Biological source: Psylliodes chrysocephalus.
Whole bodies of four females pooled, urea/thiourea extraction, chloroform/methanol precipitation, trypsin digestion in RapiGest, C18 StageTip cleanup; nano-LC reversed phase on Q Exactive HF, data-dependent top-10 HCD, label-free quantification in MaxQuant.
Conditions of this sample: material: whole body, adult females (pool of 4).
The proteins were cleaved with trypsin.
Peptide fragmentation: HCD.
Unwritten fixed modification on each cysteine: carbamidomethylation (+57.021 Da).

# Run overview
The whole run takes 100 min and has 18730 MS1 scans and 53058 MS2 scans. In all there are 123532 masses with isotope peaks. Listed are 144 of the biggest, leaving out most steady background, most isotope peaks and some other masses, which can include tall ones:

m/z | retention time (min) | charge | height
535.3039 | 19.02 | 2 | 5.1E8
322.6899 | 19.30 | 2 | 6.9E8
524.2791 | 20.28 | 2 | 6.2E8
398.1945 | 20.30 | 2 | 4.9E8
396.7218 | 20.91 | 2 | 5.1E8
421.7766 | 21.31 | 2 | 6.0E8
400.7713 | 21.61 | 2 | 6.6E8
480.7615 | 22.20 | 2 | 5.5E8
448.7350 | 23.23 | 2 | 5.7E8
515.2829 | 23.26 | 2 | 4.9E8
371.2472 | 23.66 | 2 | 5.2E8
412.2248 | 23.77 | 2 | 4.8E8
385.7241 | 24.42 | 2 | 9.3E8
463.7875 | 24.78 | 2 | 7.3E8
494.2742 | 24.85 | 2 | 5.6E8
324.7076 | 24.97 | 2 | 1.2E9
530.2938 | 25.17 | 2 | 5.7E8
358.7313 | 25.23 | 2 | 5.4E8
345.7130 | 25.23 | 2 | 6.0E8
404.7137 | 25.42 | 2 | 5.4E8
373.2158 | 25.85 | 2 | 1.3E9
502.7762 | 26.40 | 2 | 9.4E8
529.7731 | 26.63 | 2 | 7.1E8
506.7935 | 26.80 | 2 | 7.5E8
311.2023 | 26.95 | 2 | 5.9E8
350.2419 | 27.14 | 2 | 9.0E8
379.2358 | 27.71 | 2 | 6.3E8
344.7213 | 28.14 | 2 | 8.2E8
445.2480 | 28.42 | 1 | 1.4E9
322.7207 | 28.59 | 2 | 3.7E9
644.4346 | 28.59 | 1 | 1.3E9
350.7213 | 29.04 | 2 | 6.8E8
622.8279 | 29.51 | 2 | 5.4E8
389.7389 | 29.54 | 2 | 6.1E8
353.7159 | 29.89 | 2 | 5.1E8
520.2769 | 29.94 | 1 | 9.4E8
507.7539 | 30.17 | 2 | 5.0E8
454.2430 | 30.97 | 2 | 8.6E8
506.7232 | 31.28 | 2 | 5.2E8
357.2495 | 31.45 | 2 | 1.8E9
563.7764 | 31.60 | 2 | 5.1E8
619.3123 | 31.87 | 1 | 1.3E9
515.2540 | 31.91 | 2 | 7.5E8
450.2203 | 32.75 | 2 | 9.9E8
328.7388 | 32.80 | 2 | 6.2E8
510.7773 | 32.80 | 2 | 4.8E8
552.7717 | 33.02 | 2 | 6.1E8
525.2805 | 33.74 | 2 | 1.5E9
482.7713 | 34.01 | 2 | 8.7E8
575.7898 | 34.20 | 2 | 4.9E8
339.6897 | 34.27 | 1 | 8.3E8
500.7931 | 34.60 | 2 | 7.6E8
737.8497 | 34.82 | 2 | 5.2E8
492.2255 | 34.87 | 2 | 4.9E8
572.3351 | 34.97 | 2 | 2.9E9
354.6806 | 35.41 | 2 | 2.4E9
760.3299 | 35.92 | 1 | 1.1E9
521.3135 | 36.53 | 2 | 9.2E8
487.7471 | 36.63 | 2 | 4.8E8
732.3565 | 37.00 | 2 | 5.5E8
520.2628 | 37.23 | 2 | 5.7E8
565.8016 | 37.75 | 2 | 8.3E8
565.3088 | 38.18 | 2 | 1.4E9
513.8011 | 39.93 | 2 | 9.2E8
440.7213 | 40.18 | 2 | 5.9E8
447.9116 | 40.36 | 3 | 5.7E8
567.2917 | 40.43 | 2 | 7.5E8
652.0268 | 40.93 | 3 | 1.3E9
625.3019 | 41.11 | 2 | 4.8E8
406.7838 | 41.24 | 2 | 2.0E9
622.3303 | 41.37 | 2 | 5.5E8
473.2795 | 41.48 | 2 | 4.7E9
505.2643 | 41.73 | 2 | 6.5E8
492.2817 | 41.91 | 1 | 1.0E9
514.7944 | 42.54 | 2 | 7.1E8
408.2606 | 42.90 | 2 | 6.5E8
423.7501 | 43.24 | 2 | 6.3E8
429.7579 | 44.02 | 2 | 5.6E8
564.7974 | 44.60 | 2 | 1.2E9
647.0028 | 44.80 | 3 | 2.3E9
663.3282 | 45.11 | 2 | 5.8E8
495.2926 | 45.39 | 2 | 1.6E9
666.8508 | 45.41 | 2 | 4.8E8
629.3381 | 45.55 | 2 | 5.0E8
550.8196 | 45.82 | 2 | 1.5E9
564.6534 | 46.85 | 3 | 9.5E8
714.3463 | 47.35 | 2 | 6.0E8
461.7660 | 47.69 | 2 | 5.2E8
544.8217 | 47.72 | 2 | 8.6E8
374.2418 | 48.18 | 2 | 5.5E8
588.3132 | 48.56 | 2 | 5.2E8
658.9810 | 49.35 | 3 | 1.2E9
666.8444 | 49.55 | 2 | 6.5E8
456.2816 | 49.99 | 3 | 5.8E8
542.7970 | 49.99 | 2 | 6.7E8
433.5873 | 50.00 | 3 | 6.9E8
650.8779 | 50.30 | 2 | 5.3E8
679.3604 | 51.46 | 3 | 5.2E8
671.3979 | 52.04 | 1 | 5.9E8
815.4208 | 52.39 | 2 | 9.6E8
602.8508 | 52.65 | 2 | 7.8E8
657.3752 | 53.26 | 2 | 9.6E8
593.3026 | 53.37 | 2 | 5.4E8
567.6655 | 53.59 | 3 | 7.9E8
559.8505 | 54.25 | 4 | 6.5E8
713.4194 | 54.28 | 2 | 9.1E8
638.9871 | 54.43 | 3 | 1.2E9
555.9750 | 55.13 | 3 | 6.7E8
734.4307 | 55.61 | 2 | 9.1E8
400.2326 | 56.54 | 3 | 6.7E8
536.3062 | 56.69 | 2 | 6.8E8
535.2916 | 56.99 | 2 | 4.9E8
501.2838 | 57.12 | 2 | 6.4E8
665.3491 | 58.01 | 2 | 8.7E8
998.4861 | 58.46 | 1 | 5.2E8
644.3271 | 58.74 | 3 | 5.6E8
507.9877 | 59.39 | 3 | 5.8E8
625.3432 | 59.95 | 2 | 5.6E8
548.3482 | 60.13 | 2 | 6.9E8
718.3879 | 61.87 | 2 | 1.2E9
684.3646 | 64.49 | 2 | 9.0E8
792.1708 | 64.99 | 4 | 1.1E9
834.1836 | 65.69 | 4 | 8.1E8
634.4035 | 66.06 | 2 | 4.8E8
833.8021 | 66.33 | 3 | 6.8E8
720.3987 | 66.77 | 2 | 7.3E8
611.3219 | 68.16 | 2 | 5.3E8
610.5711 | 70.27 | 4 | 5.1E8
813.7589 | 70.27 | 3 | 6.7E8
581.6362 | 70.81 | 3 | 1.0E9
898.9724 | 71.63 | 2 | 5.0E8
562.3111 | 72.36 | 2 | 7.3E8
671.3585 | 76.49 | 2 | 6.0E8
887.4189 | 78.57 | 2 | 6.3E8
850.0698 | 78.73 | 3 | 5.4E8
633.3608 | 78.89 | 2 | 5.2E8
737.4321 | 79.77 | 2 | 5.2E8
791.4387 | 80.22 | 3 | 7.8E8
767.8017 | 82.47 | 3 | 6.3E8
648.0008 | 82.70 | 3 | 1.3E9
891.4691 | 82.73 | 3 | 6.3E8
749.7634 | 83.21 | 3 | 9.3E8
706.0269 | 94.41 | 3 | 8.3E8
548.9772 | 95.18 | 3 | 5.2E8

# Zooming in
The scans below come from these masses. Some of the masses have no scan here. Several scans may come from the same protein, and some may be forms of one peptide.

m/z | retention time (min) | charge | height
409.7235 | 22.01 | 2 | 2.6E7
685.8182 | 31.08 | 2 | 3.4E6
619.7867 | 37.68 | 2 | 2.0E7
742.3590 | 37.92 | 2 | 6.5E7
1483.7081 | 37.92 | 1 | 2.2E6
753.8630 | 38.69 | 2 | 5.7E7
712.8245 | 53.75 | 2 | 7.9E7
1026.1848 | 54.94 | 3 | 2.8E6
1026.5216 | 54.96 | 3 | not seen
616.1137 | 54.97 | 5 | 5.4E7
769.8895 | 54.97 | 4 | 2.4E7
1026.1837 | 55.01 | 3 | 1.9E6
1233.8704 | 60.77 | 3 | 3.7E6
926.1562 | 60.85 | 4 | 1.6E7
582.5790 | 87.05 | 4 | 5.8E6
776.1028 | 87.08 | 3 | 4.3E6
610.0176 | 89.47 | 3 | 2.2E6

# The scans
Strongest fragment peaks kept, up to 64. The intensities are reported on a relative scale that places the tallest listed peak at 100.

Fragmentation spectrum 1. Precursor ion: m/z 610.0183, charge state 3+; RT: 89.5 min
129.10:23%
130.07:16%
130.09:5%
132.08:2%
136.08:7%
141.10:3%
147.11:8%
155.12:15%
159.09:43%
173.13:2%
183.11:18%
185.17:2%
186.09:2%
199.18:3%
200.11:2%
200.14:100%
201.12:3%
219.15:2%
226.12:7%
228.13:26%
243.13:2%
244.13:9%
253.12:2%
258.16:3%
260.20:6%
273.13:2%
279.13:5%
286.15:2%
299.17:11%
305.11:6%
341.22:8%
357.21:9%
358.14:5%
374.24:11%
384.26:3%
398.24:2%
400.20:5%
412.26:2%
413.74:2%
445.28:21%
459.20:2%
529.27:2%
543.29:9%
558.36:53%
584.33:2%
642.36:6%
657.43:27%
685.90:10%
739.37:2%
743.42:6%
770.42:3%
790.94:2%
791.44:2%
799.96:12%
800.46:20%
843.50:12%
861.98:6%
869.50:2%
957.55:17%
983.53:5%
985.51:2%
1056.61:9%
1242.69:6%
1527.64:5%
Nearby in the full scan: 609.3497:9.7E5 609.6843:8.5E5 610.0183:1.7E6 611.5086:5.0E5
Assignments: [(200.14, "a2"), (558.36, "y5"), (159.09, "immonium W"), (657.43, "y6"), (228.13, "b2"), (129.10, "y1-18"), (445.28, "y4"), (800.46, "y13^2 isotope"), (957.55, "y8"), (799.96, "y13^2"), (843.50, "y7"), (299.17, "int. LAN"), (374.24, "y3"), (685.90, "y11^2"), (244.13, "int. DK"), (357.21, "y3-17"), (1056.61, "y9"), (543.29, "int. LDKW"), (341.22, "b3"), (147.11, "y1"), (743.42, "y12^2"), (260.20, "y2"), (1242.69, "y10"), (400.20, "int. WVN"), (983.53, "b8"), (130.09, "y1-17"), (258.16, "int. WV-28"), (770.42, "b6"), (791.44, "y13-17^2"), (398.24, "int. VLAN"), (869.50, "b7"), (412.26, "int. LANI"), (186.09, "int. AN"), (286.15, "int. WV"), (413.74, "y7-17^2"), (529.27, "int. DKWV"), (790.94, "y13-18^2")]
Peptide matches:
1) NLLDKWVNWVLANIK isolated at M+2 [almost certain]
Protein: Glycoside hydrolase family protein 48 (PSYICH_LOCUS14187, A0A9P0DCZ3)

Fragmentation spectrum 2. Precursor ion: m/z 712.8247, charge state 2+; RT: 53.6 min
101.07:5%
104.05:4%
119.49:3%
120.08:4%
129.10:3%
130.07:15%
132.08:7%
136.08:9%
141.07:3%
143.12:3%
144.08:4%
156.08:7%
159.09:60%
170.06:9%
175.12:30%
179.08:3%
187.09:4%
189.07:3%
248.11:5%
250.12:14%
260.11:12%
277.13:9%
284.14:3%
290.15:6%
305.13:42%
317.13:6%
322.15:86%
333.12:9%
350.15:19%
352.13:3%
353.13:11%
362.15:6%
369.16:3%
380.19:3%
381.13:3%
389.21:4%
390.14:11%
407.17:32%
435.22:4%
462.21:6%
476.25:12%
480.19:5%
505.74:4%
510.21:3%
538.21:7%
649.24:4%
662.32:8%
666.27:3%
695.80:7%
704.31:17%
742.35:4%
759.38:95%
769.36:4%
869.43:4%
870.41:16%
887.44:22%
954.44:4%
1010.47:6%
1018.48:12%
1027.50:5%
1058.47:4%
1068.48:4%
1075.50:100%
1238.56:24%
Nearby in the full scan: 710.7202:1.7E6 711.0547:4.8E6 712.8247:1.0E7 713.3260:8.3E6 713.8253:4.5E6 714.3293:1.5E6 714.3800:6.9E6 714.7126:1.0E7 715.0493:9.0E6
Assignments: [(1075.50, "y9"), (759.38, "y6"), (322.15, "a2"), (159.09, "immonium W"), (407.17, "b3"), (175.12, "y1"), (1238.56, "y10"), (887.44, "y7"), (350.15, "b2"), (704.31, "precursor-17^2"), (870.41, "y7-17"), (260.11, "int. MQ"), (476.25, "y4"), (1018.48, "y8"), (136.08, "immonium Y"), (662.32, "y5"), (538.21, "b4"), (290.15, "y2"), (317.13, "int. GMQ"), (480.19, "int. YGMQ"), (101.07, "immonium Q"), (1058.47, "y9-17"), (742.35, "y6-17"), (649.24, "b5-17"), (389.21, "y3"), (435.22, "y7-18^2"), (104.05, "immonium M"), (869.43, "y7-18"), (380.19, "y6^2"), (666.27, "b5"), (352.13, "int. YGM"), (510.21, "a4"), (189.07, "int. GM"), (284.14, "int. PW")]
Peptide matches:
1) WYGMQPWSVDR [almost certain]
Protein: Glycoside hydrolase family protein 48 (PSYICH_LOCUS14187, A0A9P0DCZ3)

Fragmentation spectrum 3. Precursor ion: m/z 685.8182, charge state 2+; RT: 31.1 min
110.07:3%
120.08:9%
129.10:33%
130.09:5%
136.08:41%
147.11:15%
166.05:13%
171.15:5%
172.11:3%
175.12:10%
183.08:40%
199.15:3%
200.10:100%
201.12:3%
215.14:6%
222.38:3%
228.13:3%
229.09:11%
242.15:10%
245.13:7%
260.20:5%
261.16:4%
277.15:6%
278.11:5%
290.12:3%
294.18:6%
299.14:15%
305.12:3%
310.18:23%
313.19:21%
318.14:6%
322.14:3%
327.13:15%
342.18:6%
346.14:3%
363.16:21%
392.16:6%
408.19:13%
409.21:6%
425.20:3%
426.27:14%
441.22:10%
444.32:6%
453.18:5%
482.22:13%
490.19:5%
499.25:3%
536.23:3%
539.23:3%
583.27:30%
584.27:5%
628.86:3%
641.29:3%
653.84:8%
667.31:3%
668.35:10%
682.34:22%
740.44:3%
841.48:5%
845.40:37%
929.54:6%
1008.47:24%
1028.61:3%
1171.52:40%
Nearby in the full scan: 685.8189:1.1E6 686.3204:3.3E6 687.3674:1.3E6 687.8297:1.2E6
Assignments: [(200.10, "b2"), (136.08, "immonium Y"), (183.08, "b2-17"), (1171.52, "y9"), (845.40, "y7"), (129.10, "y1-18"), (583.27, "y5"), (1008.47, "y8"), (310.18, "y2"), (682.34, "y6"), (363.16, "b3"), (327.13, "int. YY"), (147.11, "y1"), (299.14, "int. YY-28"), (482.22, "y4"), (130.09, "y1-17"), (490.19, "int. YYY"), (201.12, "int. VT"), (641.29, "y10-18^2"), (425.20, "y3"), (172.11, "a2"), (346.14, "b3-17")]
Peptide matches:
1) AQYYYVTGDYK [almost certain]
Protein: Glycoside hydrolase family protein 48 (PSYICH_LOCUS14187, A0A9P0DCZ3)

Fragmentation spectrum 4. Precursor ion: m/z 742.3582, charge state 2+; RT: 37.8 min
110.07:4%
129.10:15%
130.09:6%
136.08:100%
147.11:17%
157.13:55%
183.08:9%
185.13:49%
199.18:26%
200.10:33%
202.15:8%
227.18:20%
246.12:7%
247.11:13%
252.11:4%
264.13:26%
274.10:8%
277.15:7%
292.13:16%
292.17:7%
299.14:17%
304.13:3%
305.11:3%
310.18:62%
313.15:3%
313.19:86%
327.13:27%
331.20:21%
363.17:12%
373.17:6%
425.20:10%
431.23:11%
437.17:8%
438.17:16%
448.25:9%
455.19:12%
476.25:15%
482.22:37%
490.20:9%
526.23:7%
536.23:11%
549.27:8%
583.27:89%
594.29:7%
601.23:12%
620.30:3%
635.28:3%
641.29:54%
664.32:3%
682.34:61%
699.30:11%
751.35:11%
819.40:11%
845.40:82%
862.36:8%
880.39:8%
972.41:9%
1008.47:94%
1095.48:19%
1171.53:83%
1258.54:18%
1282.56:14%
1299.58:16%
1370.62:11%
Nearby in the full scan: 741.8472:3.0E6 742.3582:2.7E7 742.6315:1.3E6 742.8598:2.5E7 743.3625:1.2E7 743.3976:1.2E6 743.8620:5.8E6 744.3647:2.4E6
Against scan 3, this peptide measures about 113.08 Da heavier. Shared peaks include that scan's y2, y3, y4, y5, y6, y7, y8 and y9. Shifted by that mass: scan 3's b2 to 313.19 (b3 here), b3 to 476.25 (b4 here).
Assignments: [(136.08, "immonium Y"), (1008.47, "y8"), (583.27, "y5"), (313.19, "b3"), (1171.53, "y9"), (845.40, "y7"), (310.18, "y2"), (682.34, "y6"), (157.13, "a2"), (641.29, "y10-18^2"), (185.13, "b2"), (482.22, "y4"), (200.10, "int. AQ"), (327.13, "int. YY"), (264.13, "int. QY-28"), (299.14, "int. YY-28"), (147.11, "y1"), (1299.58, "y10"), (292.13, "int. QY"), (476.25, "b4"), (129.10, "y1-18"), (1282.56, "y10-17"), (363.17, "int. AQY"), (455.19, "int. QYY"), (1370.62, "y11"), (425.20, "y3"), (490.20, "int. YYY"), (448.25, "a4"), (274.10, "int. TGD"), (292.17, "y2-18"), (526.23, "int. AQYY"), (373.17, "int. VTGD"), (130.09, "y1-17")]
Peptide matches:
1) LAQYYYVTGDYK [almost certain]
Protein: Glycoside hydrolase family protein 48 (PSYICH_LOCUS14187, A0A9P0DCZ3)
Likely also present: LLYSQEMASMPSK [z=2] - b2 227.18, y3 331.20, y5 549.27, y6 620.30, y7 751.35, y8 880.39, y10 1095.48, y11 1258.54

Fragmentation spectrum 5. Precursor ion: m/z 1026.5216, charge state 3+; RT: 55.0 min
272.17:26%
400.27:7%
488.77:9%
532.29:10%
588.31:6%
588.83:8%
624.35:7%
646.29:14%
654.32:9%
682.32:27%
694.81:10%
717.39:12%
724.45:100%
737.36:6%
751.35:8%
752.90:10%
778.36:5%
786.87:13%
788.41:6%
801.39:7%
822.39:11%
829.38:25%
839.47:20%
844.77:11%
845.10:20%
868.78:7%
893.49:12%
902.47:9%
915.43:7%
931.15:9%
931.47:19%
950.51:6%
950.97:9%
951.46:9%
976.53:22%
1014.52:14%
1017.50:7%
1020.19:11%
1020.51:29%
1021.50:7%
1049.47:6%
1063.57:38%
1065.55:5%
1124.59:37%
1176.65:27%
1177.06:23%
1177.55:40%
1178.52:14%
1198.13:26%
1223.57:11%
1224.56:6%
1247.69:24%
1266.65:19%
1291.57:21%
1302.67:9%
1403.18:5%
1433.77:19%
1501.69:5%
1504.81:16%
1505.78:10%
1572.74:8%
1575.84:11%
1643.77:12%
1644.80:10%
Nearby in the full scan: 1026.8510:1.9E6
Assignments: [(724.45, "y6"), (1177.55, "b11"), (1063.57, "y9"), (1124.59, "y20^2"), (1020.51, "precursor-17^3"), (682.32, "b7"), (1176.65, "y10"), (1198.13, "y21^2"), (272.17, "y2"), (829.38, "b8"), (1247.69, "y11"), (1177.06, "b22^2"), (976.53, "y8"), (1291.57, "b12"), (839.47, "y7"), (1266.65, "y22^2"), (1433.77, "y12"), (1504.81, "y13"), (646.29, "b12^2"), (786.87, "b15^2"), (893.49, "y16^2"), (717.39, "y12^2"), (1643.77, "b16"), (1575.84, "y14"), (822.39, "b16^2"), (1020.19, "precursor-18^3"), (694.81, "b13^2"), (532.29, "y9^2"), (752.90, "y13^2"), (488.77, "y8^2"), (950.97, "b18^2"), (654.32, "a7"), (588.83, "y10^2"), (1572.74, "b15"), (751.35, "b14^2"), (400.27, "y3"), (801.39, "a8"), (915.43, "b17^2"), (624.35, "y11^2"), (950.51, "y17^2"), (1049.47, "b10"), (788.41, "y14^2"), (1501.69, "b14"), (1403.18, "b26^2"), (778.36, "b15-17^2")]
Peptide matches:
1) IGDSTAHFGYQNPLAAWALSHDPNLKPR isolated at M+1 [almost certain]
Protein: Glycoside hydrolase family protein 48 (PSYICH_LOCUS14187, A0A9P0DCZ3)

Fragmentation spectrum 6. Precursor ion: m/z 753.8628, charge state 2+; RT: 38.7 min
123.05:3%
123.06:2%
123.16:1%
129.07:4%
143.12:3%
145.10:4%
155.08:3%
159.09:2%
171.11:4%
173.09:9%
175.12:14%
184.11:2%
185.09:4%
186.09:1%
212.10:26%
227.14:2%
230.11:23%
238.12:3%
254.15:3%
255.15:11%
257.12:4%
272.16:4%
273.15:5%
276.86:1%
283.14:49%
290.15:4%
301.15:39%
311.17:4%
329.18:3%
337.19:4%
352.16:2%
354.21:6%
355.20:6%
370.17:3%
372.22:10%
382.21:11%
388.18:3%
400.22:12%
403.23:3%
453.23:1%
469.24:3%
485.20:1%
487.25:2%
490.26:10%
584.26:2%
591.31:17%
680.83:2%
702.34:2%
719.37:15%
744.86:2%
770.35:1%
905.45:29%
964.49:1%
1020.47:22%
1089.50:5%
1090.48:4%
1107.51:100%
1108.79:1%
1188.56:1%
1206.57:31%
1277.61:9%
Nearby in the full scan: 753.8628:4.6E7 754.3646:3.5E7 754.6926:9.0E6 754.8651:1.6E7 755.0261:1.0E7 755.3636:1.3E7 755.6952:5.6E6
Assignments: [(1107.51, "y9"), (283.14, "b4-18"), (301.15, "b4"), (1206.57, "y10"), (905.45, "y7"), (212.10, "b3-18"), (230.11, "b3"), (1020.47, "y8"), (591.31, "y5"), (719.37, "y6"), (175.12, "y1"), (400.22, "b5"), (382.21, "b5-18"), (490.26, "y4"), (372.22, "a5"), (173.09, "int. AT"), (1277.61, "y11"), (273.15, "a4"), (1089.50, "y9-18"), (290.15, "y2"), (145.10, "int. AT-28"), (171.11, "int. AV"), (1090.48, "y9-17"), (129.07, "b2"), (272.16, "int. TAV"), (403.23, "y3"), (155.08, "int. AT-18"), (143.12, "int. AV-28"), (469.24, "b6-18"), (254.15, "int. TAV-18"), (744.86, "precursor-18^2"), (702.34, "y6-17"), (487.25, "b6"), (680.83, "y12-18^2"), (584.26, "b7-18"), (159.09, "immonium W"), (453.23, "y7^2"), (1188.56, "y10-18"), (770.35, "b8-18")]
Peptide matches:
1) GATAVSDWQTSLDR [almost certain]
Protein: Glycoside hydrolase family protein 48 (PSYICH_LOCUS14187, A0A9P0DCZ3)

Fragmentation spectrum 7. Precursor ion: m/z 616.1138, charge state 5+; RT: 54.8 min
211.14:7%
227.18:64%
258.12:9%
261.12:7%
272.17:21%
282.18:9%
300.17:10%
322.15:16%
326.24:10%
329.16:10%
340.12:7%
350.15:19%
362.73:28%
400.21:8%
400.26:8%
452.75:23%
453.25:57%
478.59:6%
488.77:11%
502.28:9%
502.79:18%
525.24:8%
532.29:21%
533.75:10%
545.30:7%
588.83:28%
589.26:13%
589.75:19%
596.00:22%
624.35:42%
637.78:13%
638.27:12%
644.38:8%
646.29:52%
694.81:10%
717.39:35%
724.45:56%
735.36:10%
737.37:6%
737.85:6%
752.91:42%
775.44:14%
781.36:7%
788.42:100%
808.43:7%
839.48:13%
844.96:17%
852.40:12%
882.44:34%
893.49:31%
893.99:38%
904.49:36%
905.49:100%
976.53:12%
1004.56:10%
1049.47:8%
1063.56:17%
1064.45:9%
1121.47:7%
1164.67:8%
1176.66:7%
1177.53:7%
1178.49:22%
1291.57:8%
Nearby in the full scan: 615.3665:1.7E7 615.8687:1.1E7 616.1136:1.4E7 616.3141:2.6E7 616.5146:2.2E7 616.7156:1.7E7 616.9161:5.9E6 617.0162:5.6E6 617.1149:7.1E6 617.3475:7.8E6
Assignments: [(788.42, "y14^2"), (724.45, "y6"), (646.29, "b12^2"), (752.91, "y13^2"), (624.35, "y11^2"), (893.99, "y16^2 isotope"), (717.39, "y12^2"), (893.49, "y16^2"), (588.83, "y10^2"), (362.73, "y6^2"), (596.00, "y16^3"), (272.17, "y2"), (532.29, "y9^2"), (1063.56, "y9"), (844.96, "y15^2"), (637.78, "b12-17^2"), (589.26, "b11^2"), (839.48, "y7"), (976.53, "y8"), (488.77, "y8^2"), (329.16, "int. AAW"), (694.81, "b13^2"), (258.12, "int. AW"), (282.18, "int. PLA"), (502.28, "y13^3"), (1049.47, "b10"), (525.24, "b10^2"), (1291.57, "b12"), (1176.66, "y10"), (1177.53, "b11"), (340.12, "int. SHD"), (211.14, "int. PL"), (478.59, "y12^3")]
Peptide matches:
1) IGDSTAHFGYQNPLAAWALSHDPNLKPR [almost certain]
Protein: Glycoside hydrolase family protein 48 (PSYICH_LOCUS14187, A0A9P0DCZ3)

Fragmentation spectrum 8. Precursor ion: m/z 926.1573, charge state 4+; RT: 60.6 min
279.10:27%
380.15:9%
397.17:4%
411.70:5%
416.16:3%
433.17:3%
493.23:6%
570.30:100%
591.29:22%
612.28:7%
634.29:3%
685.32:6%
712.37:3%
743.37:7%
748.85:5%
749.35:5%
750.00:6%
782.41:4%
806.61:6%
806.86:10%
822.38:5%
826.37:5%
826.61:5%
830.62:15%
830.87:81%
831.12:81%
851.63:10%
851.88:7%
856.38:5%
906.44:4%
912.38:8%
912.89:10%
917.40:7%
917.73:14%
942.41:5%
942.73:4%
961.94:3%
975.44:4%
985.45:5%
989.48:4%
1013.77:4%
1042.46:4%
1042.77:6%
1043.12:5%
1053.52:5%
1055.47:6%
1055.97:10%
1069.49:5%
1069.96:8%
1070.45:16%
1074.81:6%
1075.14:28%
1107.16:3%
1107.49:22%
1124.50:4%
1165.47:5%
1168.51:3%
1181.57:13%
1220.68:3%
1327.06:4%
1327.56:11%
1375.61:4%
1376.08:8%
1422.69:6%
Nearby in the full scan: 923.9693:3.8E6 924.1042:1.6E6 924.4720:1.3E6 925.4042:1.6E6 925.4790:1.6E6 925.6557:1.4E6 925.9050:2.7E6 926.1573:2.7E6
Assignments: [(570.30, "y5"), (830.87, "y28^4 isotope"), (831.12, "y28^4 2nd isotope"), (1075.14, "y27^3 isotope"), (279.10, "b2"), (591.29, "y10^2"), (1107.49, "y28^3 isotope"), (830.62, "y28^4"), (1181.57, "y10"), (1055.97, "y17^2 isotope"), (380.15, "b3"), (612.28, "int. PVYHD"), (1074.81, "y27^3"), (1055.47, "y17^2"), (493.23, "y8^2"), (685.32, "y6"), (822.38, "y7"), (985.45, "y8"), (749.35, "y12^2 isotope"), (411.70, "y7^2"), (748.85, "y12^2"), (397.17, "int. PPSD"), (1042.46, "y26^3"), (416.16, "int. YHD"), (1107.16, "y28^3")]
Peptide matches:
1) YDTPPSDVSQNTFHGMFYDWEPVYHDPPSNR isolated at M+3 [highly likely]
Protein: Glycoside hydrolase family protein 48 (PSYICH_LOCUS14187, A0A9P0DCZ3)

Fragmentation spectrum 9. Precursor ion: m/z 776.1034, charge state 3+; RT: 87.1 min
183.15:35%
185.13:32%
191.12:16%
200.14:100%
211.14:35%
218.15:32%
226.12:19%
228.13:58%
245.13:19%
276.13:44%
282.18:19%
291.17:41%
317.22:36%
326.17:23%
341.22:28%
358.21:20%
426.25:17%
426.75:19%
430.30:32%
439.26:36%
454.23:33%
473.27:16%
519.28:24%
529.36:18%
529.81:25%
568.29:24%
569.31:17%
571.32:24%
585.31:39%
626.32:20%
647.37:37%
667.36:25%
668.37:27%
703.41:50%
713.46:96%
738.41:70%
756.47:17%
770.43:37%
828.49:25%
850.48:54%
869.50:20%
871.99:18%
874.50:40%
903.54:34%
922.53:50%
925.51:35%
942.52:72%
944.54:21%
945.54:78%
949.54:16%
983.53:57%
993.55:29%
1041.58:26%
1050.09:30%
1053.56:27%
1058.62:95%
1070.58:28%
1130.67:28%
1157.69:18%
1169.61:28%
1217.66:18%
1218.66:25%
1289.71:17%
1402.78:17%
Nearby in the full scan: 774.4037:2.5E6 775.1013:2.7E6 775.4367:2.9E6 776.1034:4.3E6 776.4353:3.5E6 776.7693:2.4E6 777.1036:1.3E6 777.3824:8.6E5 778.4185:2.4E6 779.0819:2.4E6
Assignments: [(200.14, "a2"), (1058.62, "y10"), (945.54, "y9"), (228.13, "b2"), (983.53, "b8"), (291.17, "y3"), (874.50, "y8"), (585.31, "b9^2"), (647.37, "y6"), (770.43, "b6"), (185.13, "int. LA"), (1050.09, "y18^2"), (993.55, "y17^2"), (341.22, "b3"), (1169.61, "b9"), (1053.56, "b18-17^2"), (1041.58, "y10-17"), (529.81, "y10^2"), (519.28, "y5"), (869.50, "b7"), (1157.69, "y11"), (871.99, "y15^2"), (426.25, "b7-18^2"), (473.27, "y9^2")]
Peptide matches:
1) NLLDKWVNWVLANIKIDSGK [almost certain]
Protein: Glycoside hydrolase family protein 48 (PSYICH_LOCUS14187, A0A9P0DCZ3)
Likely also present: MILVNPSGIPLDQVFPAFLQK [z=3] - b2 245.13, b3 358.21, y6 703.41, y7 850.48, b9 925.51, y12 1402.78

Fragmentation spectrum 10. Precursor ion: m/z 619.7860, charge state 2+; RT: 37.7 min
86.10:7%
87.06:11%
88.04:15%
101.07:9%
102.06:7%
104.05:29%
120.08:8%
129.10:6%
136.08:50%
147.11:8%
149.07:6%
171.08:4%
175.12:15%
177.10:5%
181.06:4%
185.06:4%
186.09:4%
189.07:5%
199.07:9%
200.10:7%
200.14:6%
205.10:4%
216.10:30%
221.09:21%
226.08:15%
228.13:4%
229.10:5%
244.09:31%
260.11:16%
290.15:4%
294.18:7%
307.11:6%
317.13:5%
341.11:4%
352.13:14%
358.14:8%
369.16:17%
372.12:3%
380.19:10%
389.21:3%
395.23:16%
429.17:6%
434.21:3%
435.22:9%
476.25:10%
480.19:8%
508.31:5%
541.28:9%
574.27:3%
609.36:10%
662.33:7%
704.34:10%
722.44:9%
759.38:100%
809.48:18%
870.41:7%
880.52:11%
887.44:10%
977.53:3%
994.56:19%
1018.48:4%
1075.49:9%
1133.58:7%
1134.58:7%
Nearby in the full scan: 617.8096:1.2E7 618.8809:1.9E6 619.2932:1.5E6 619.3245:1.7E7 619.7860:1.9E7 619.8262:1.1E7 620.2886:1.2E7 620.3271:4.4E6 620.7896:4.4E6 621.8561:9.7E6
Against scan 2, the neutral mass is about 186.08 Da lighter. Shared peaks include scan 2's y3, y4, y5, y6, y6^2, y7, y8 and y9. Moved by the same mass: scan 2's b3 to 221.09 (b2 here), b4 to 352.13 (b3 here), b5 to 480.19 (b4 here).
Assignments: [(759.38, "y6"), (136.08, "immonium Y"), (104.05, "immonium M"), (221.09, "b2"), (260.11, "int. MQ"), (88.04, "immonium D"), (175.12, "y1"), (352.13, "b3"), (476.25, "y4"), (380.19, "y6^2"), (887.44, "y7"), (435.22, "y7-18^2"), (101.07, "immonium Q"), (1075.49, "y9"), (480.19, "b4"), (870.41, "y7-17"), (662.33, "y5"), (189.07, "int. GM"), (317.13, "int. GMQ"), (1018.48, "y8"), (290.15, "y2"), (389.21, "y3")]
Peptide matches:
1) YGMQPWSVDR [almost certain]
Protein: Glycoside hydrolase family protein 48 (PSYICH_LOCUS14187, A0A9P0DCZ3)

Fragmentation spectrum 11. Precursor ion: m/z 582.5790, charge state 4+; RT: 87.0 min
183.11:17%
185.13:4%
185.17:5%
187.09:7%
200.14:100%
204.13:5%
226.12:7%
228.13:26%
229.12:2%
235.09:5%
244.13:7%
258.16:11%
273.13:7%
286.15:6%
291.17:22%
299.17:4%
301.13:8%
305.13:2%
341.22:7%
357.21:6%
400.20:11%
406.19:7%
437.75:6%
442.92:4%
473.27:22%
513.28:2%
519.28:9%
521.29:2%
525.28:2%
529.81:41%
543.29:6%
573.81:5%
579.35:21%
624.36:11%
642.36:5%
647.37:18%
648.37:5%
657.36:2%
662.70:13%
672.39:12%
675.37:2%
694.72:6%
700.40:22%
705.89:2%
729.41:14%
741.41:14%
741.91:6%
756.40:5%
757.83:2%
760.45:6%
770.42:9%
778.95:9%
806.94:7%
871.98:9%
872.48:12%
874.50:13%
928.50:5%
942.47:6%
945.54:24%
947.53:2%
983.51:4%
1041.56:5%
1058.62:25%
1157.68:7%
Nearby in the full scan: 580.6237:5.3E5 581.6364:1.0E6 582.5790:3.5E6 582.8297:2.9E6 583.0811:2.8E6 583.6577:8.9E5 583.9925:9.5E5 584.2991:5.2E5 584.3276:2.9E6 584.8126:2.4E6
Assignments: [(200.14, "a2"), (529.81, "y10^2"), (228.13, "b2"), (1058.62, "y10"), (945.54, "y9"), (291.17, "y3"), (700.40, "y18^3"), (473.27, "y9^2"), (579.35, "y11^2"), (647.37, "y6"), (729.41, "y13^2"), (662.70, "y17^3"), (874.50, "y8"), (672.39, "y12^2"), (872.48, "y15^2 isotope"), (400.20, "int. WVN"), (258.16, "int. WV-28"), (624.36, "y16^3"), (519.28, "y5"), (871.98, "y15^2"), (778.95, "y14^2"), (770.42, "b6"), (301.13, "int. NW"), (1157.68, "y11"), (341.22, "b3"), (406.19, "y4"), (244.13, "int. DK"), (273.13, "int. NW-28"), (286.15, "int. WV"), (543.29, "int. LDKW"), (760.45, "y7"), (437.75, "y8^2"), (357.21, "int. LDK"), (1041.56, "y18-17^2"), (204.13, "y2"), (928.50, "y9-17"), (299.17, "int. LAN"), (185.13, "int. LA"), (513.28, "int. NWVL"), (229.12, "int. LD")]
Peptide matches:
1) NLLDKWVNWVLANIKIDSGK isolated at M+1 [almost certain]
Protein: Glycoside hydrolase family protein 48 (PSYICH_LOCUS14187, A0A9P0DCZ3)

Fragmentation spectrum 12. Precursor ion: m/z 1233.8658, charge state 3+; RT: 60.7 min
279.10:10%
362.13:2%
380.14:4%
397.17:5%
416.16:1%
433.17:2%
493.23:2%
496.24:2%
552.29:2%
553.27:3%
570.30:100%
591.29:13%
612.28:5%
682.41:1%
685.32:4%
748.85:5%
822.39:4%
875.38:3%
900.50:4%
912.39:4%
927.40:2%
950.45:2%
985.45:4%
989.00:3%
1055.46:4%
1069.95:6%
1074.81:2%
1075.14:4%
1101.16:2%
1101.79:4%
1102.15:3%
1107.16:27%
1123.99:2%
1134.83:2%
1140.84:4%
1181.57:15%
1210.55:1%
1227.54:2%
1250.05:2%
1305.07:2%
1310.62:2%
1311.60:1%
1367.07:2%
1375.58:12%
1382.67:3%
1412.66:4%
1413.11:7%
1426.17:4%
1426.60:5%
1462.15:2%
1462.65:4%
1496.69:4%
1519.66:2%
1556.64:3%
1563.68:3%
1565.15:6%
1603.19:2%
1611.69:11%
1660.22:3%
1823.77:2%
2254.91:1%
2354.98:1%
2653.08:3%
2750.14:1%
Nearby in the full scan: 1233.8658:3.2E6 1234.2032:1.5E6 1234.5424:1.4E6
Assignments: [(570.30, "y5"), (1107.16, "y28^3"), (1181.57, "y10"), (591.29, "y10^2"), (1611.69, "y13"), (279.10, "b2"), (1565.15, "b26^2"), (612.28, "int. PVYHD"), (397.17, "int. PPSD"), (748.85, "y12^2"), (1140.84, "y29^3"), (685.32, "y6"), (985.45, "y8"), (1462.65, "y24^2 isotope"), (1496.69, "y12"), (380.14, "b3"), (822.39, "y7"), (1055.46, "y17^2"), (1660.22, "y28^2"), (875.38, "b8"), (1556.64, "b26-17^2"), (553.27, "y5-17"), (1227.54, "precursor-18^3"), (493.23, "y8^2"), (1310.62, "y11"), (496.24, "int. PPSDV"), (1123.99, "y18^2"), (362.13, "b3-18"), (552.29, "y5-18"), (1519.66, "y25^2"), (1462.15, "y24^2"), (1305.07, "y21^2"), (1603.19, "y27-17^2"), (416.16, "int. YHD")]
Peptide matches:
1) YDTPPSDVSQNTFHGMFYDWEPVYHDPPSNR isolated at M+1 [more likely than not]
2) YDTPPSDVSQ[+0.9840]NTFHGMFYDWEPVYHDPPSNR [less likely]
Protein: Glycoside hydrolase family protein 48 (PSYICH_LOCUS14187, A0A9P0DCZ3)

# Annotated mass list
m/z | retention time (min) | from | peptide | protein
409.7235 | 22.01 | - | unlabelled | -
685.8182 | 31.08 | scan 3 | AQYYYVTGDYK | Glycoside hydrolase family protein 48 (A0A9P0DCZ3)
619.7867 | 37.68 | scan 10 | YGMQPWSVDR | Glycoside hydrolase family protein 48 (A0A9P0DCZ3)
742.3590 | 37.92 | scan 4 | LAQYYYVTGDYK | Glycoside hydrolase family protein 48 (A0A9P0DCZ3)
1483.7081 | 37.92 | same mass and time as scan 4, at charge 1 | LAQYYYVTGDYK | Glycoside hydrolase family protein 48 (A0A9P0DCZ3)
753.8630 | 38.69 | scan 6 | GATAVSDWQTSLDR | Glycoside hydrolase family protein 48 (A0A9P0DCZ3)
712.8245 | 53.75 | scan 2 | WYGMQPWSVDR | Glycoside hydrolase family protein 48 (A0A9P0DCZ3)
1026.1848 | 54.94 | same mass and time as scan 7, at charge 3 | IGDSTAHFGYQNPLAAWALSHDPNLKPR | Glycoside hydrolase family protein 48 (A0A9P0DCZ3)
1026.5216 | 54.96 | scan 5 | IGDSTAHFGYQNPLAAWALSHDPNLKPR isolated at M+1 | Glycoside hydrolase family protein 48 (A0A9P0DCZ3)
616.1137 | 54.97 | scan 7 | IGDSTAHFGYQNPLAAWALSHDPNLKPR | Glycoside hydrolase family protein 48 (A0A9P0DCZ3)
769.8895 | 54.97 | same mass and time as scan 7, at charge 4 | IGDSTAHFGYQNPLAAWALSHDPNLKPR | Glycoside hydrolase family protein 48 (A0A9P0DCZ3)
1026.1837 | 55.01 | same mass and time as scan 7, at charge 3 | IGDSTAHFGYQNPLAAWALSHDPNLKPR | Glycoside hydrolase family protein 48 (A0A9P0DCZ3)
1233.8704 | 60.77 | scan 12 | YDTPPSDVSQNTFHGMFYDWEPVYHDPPSNR isolated at M+1 (uncertain) | Glycoside hydrolase family protein 48 (A0A9P0DCZ3)
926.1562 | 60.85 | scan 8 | YDTPPSDVSQNTFHGMFYDWEPVYHDPPSNR isolated at M+3 | Glycoside hydrolase family protein 48 (A0A9P0DCZ3)
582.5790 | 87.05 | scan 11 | NLLDKWVNWVLANIKIDSGK isolated at M+1 | Glycoside hydrolase family protein 48 (A0A9P0DCZ3)
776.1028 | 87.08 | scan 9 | NLLDKWVNWVLANIKIDSGK | Glycoside hydrolase family protein 48 (A0A9P0DCZ3)
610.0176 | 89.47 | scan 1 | NLLDKWVNWVLANIK isolated at M+2 | Glycoside hydrolase family protein 48 (A0A9P0DCZ3)

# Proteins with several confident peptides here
- Scans 1, 2, 3, 4, 5, 6, 7, 8, 9, 10, 11 and 12: 9 peptides of Glycoside hydrolase family protein 48 (PSYICH_LOCUS14187, A0A9P0DCZ3). These scans cover residues 335-376, 403-456 and 459-478 of its 639 residues.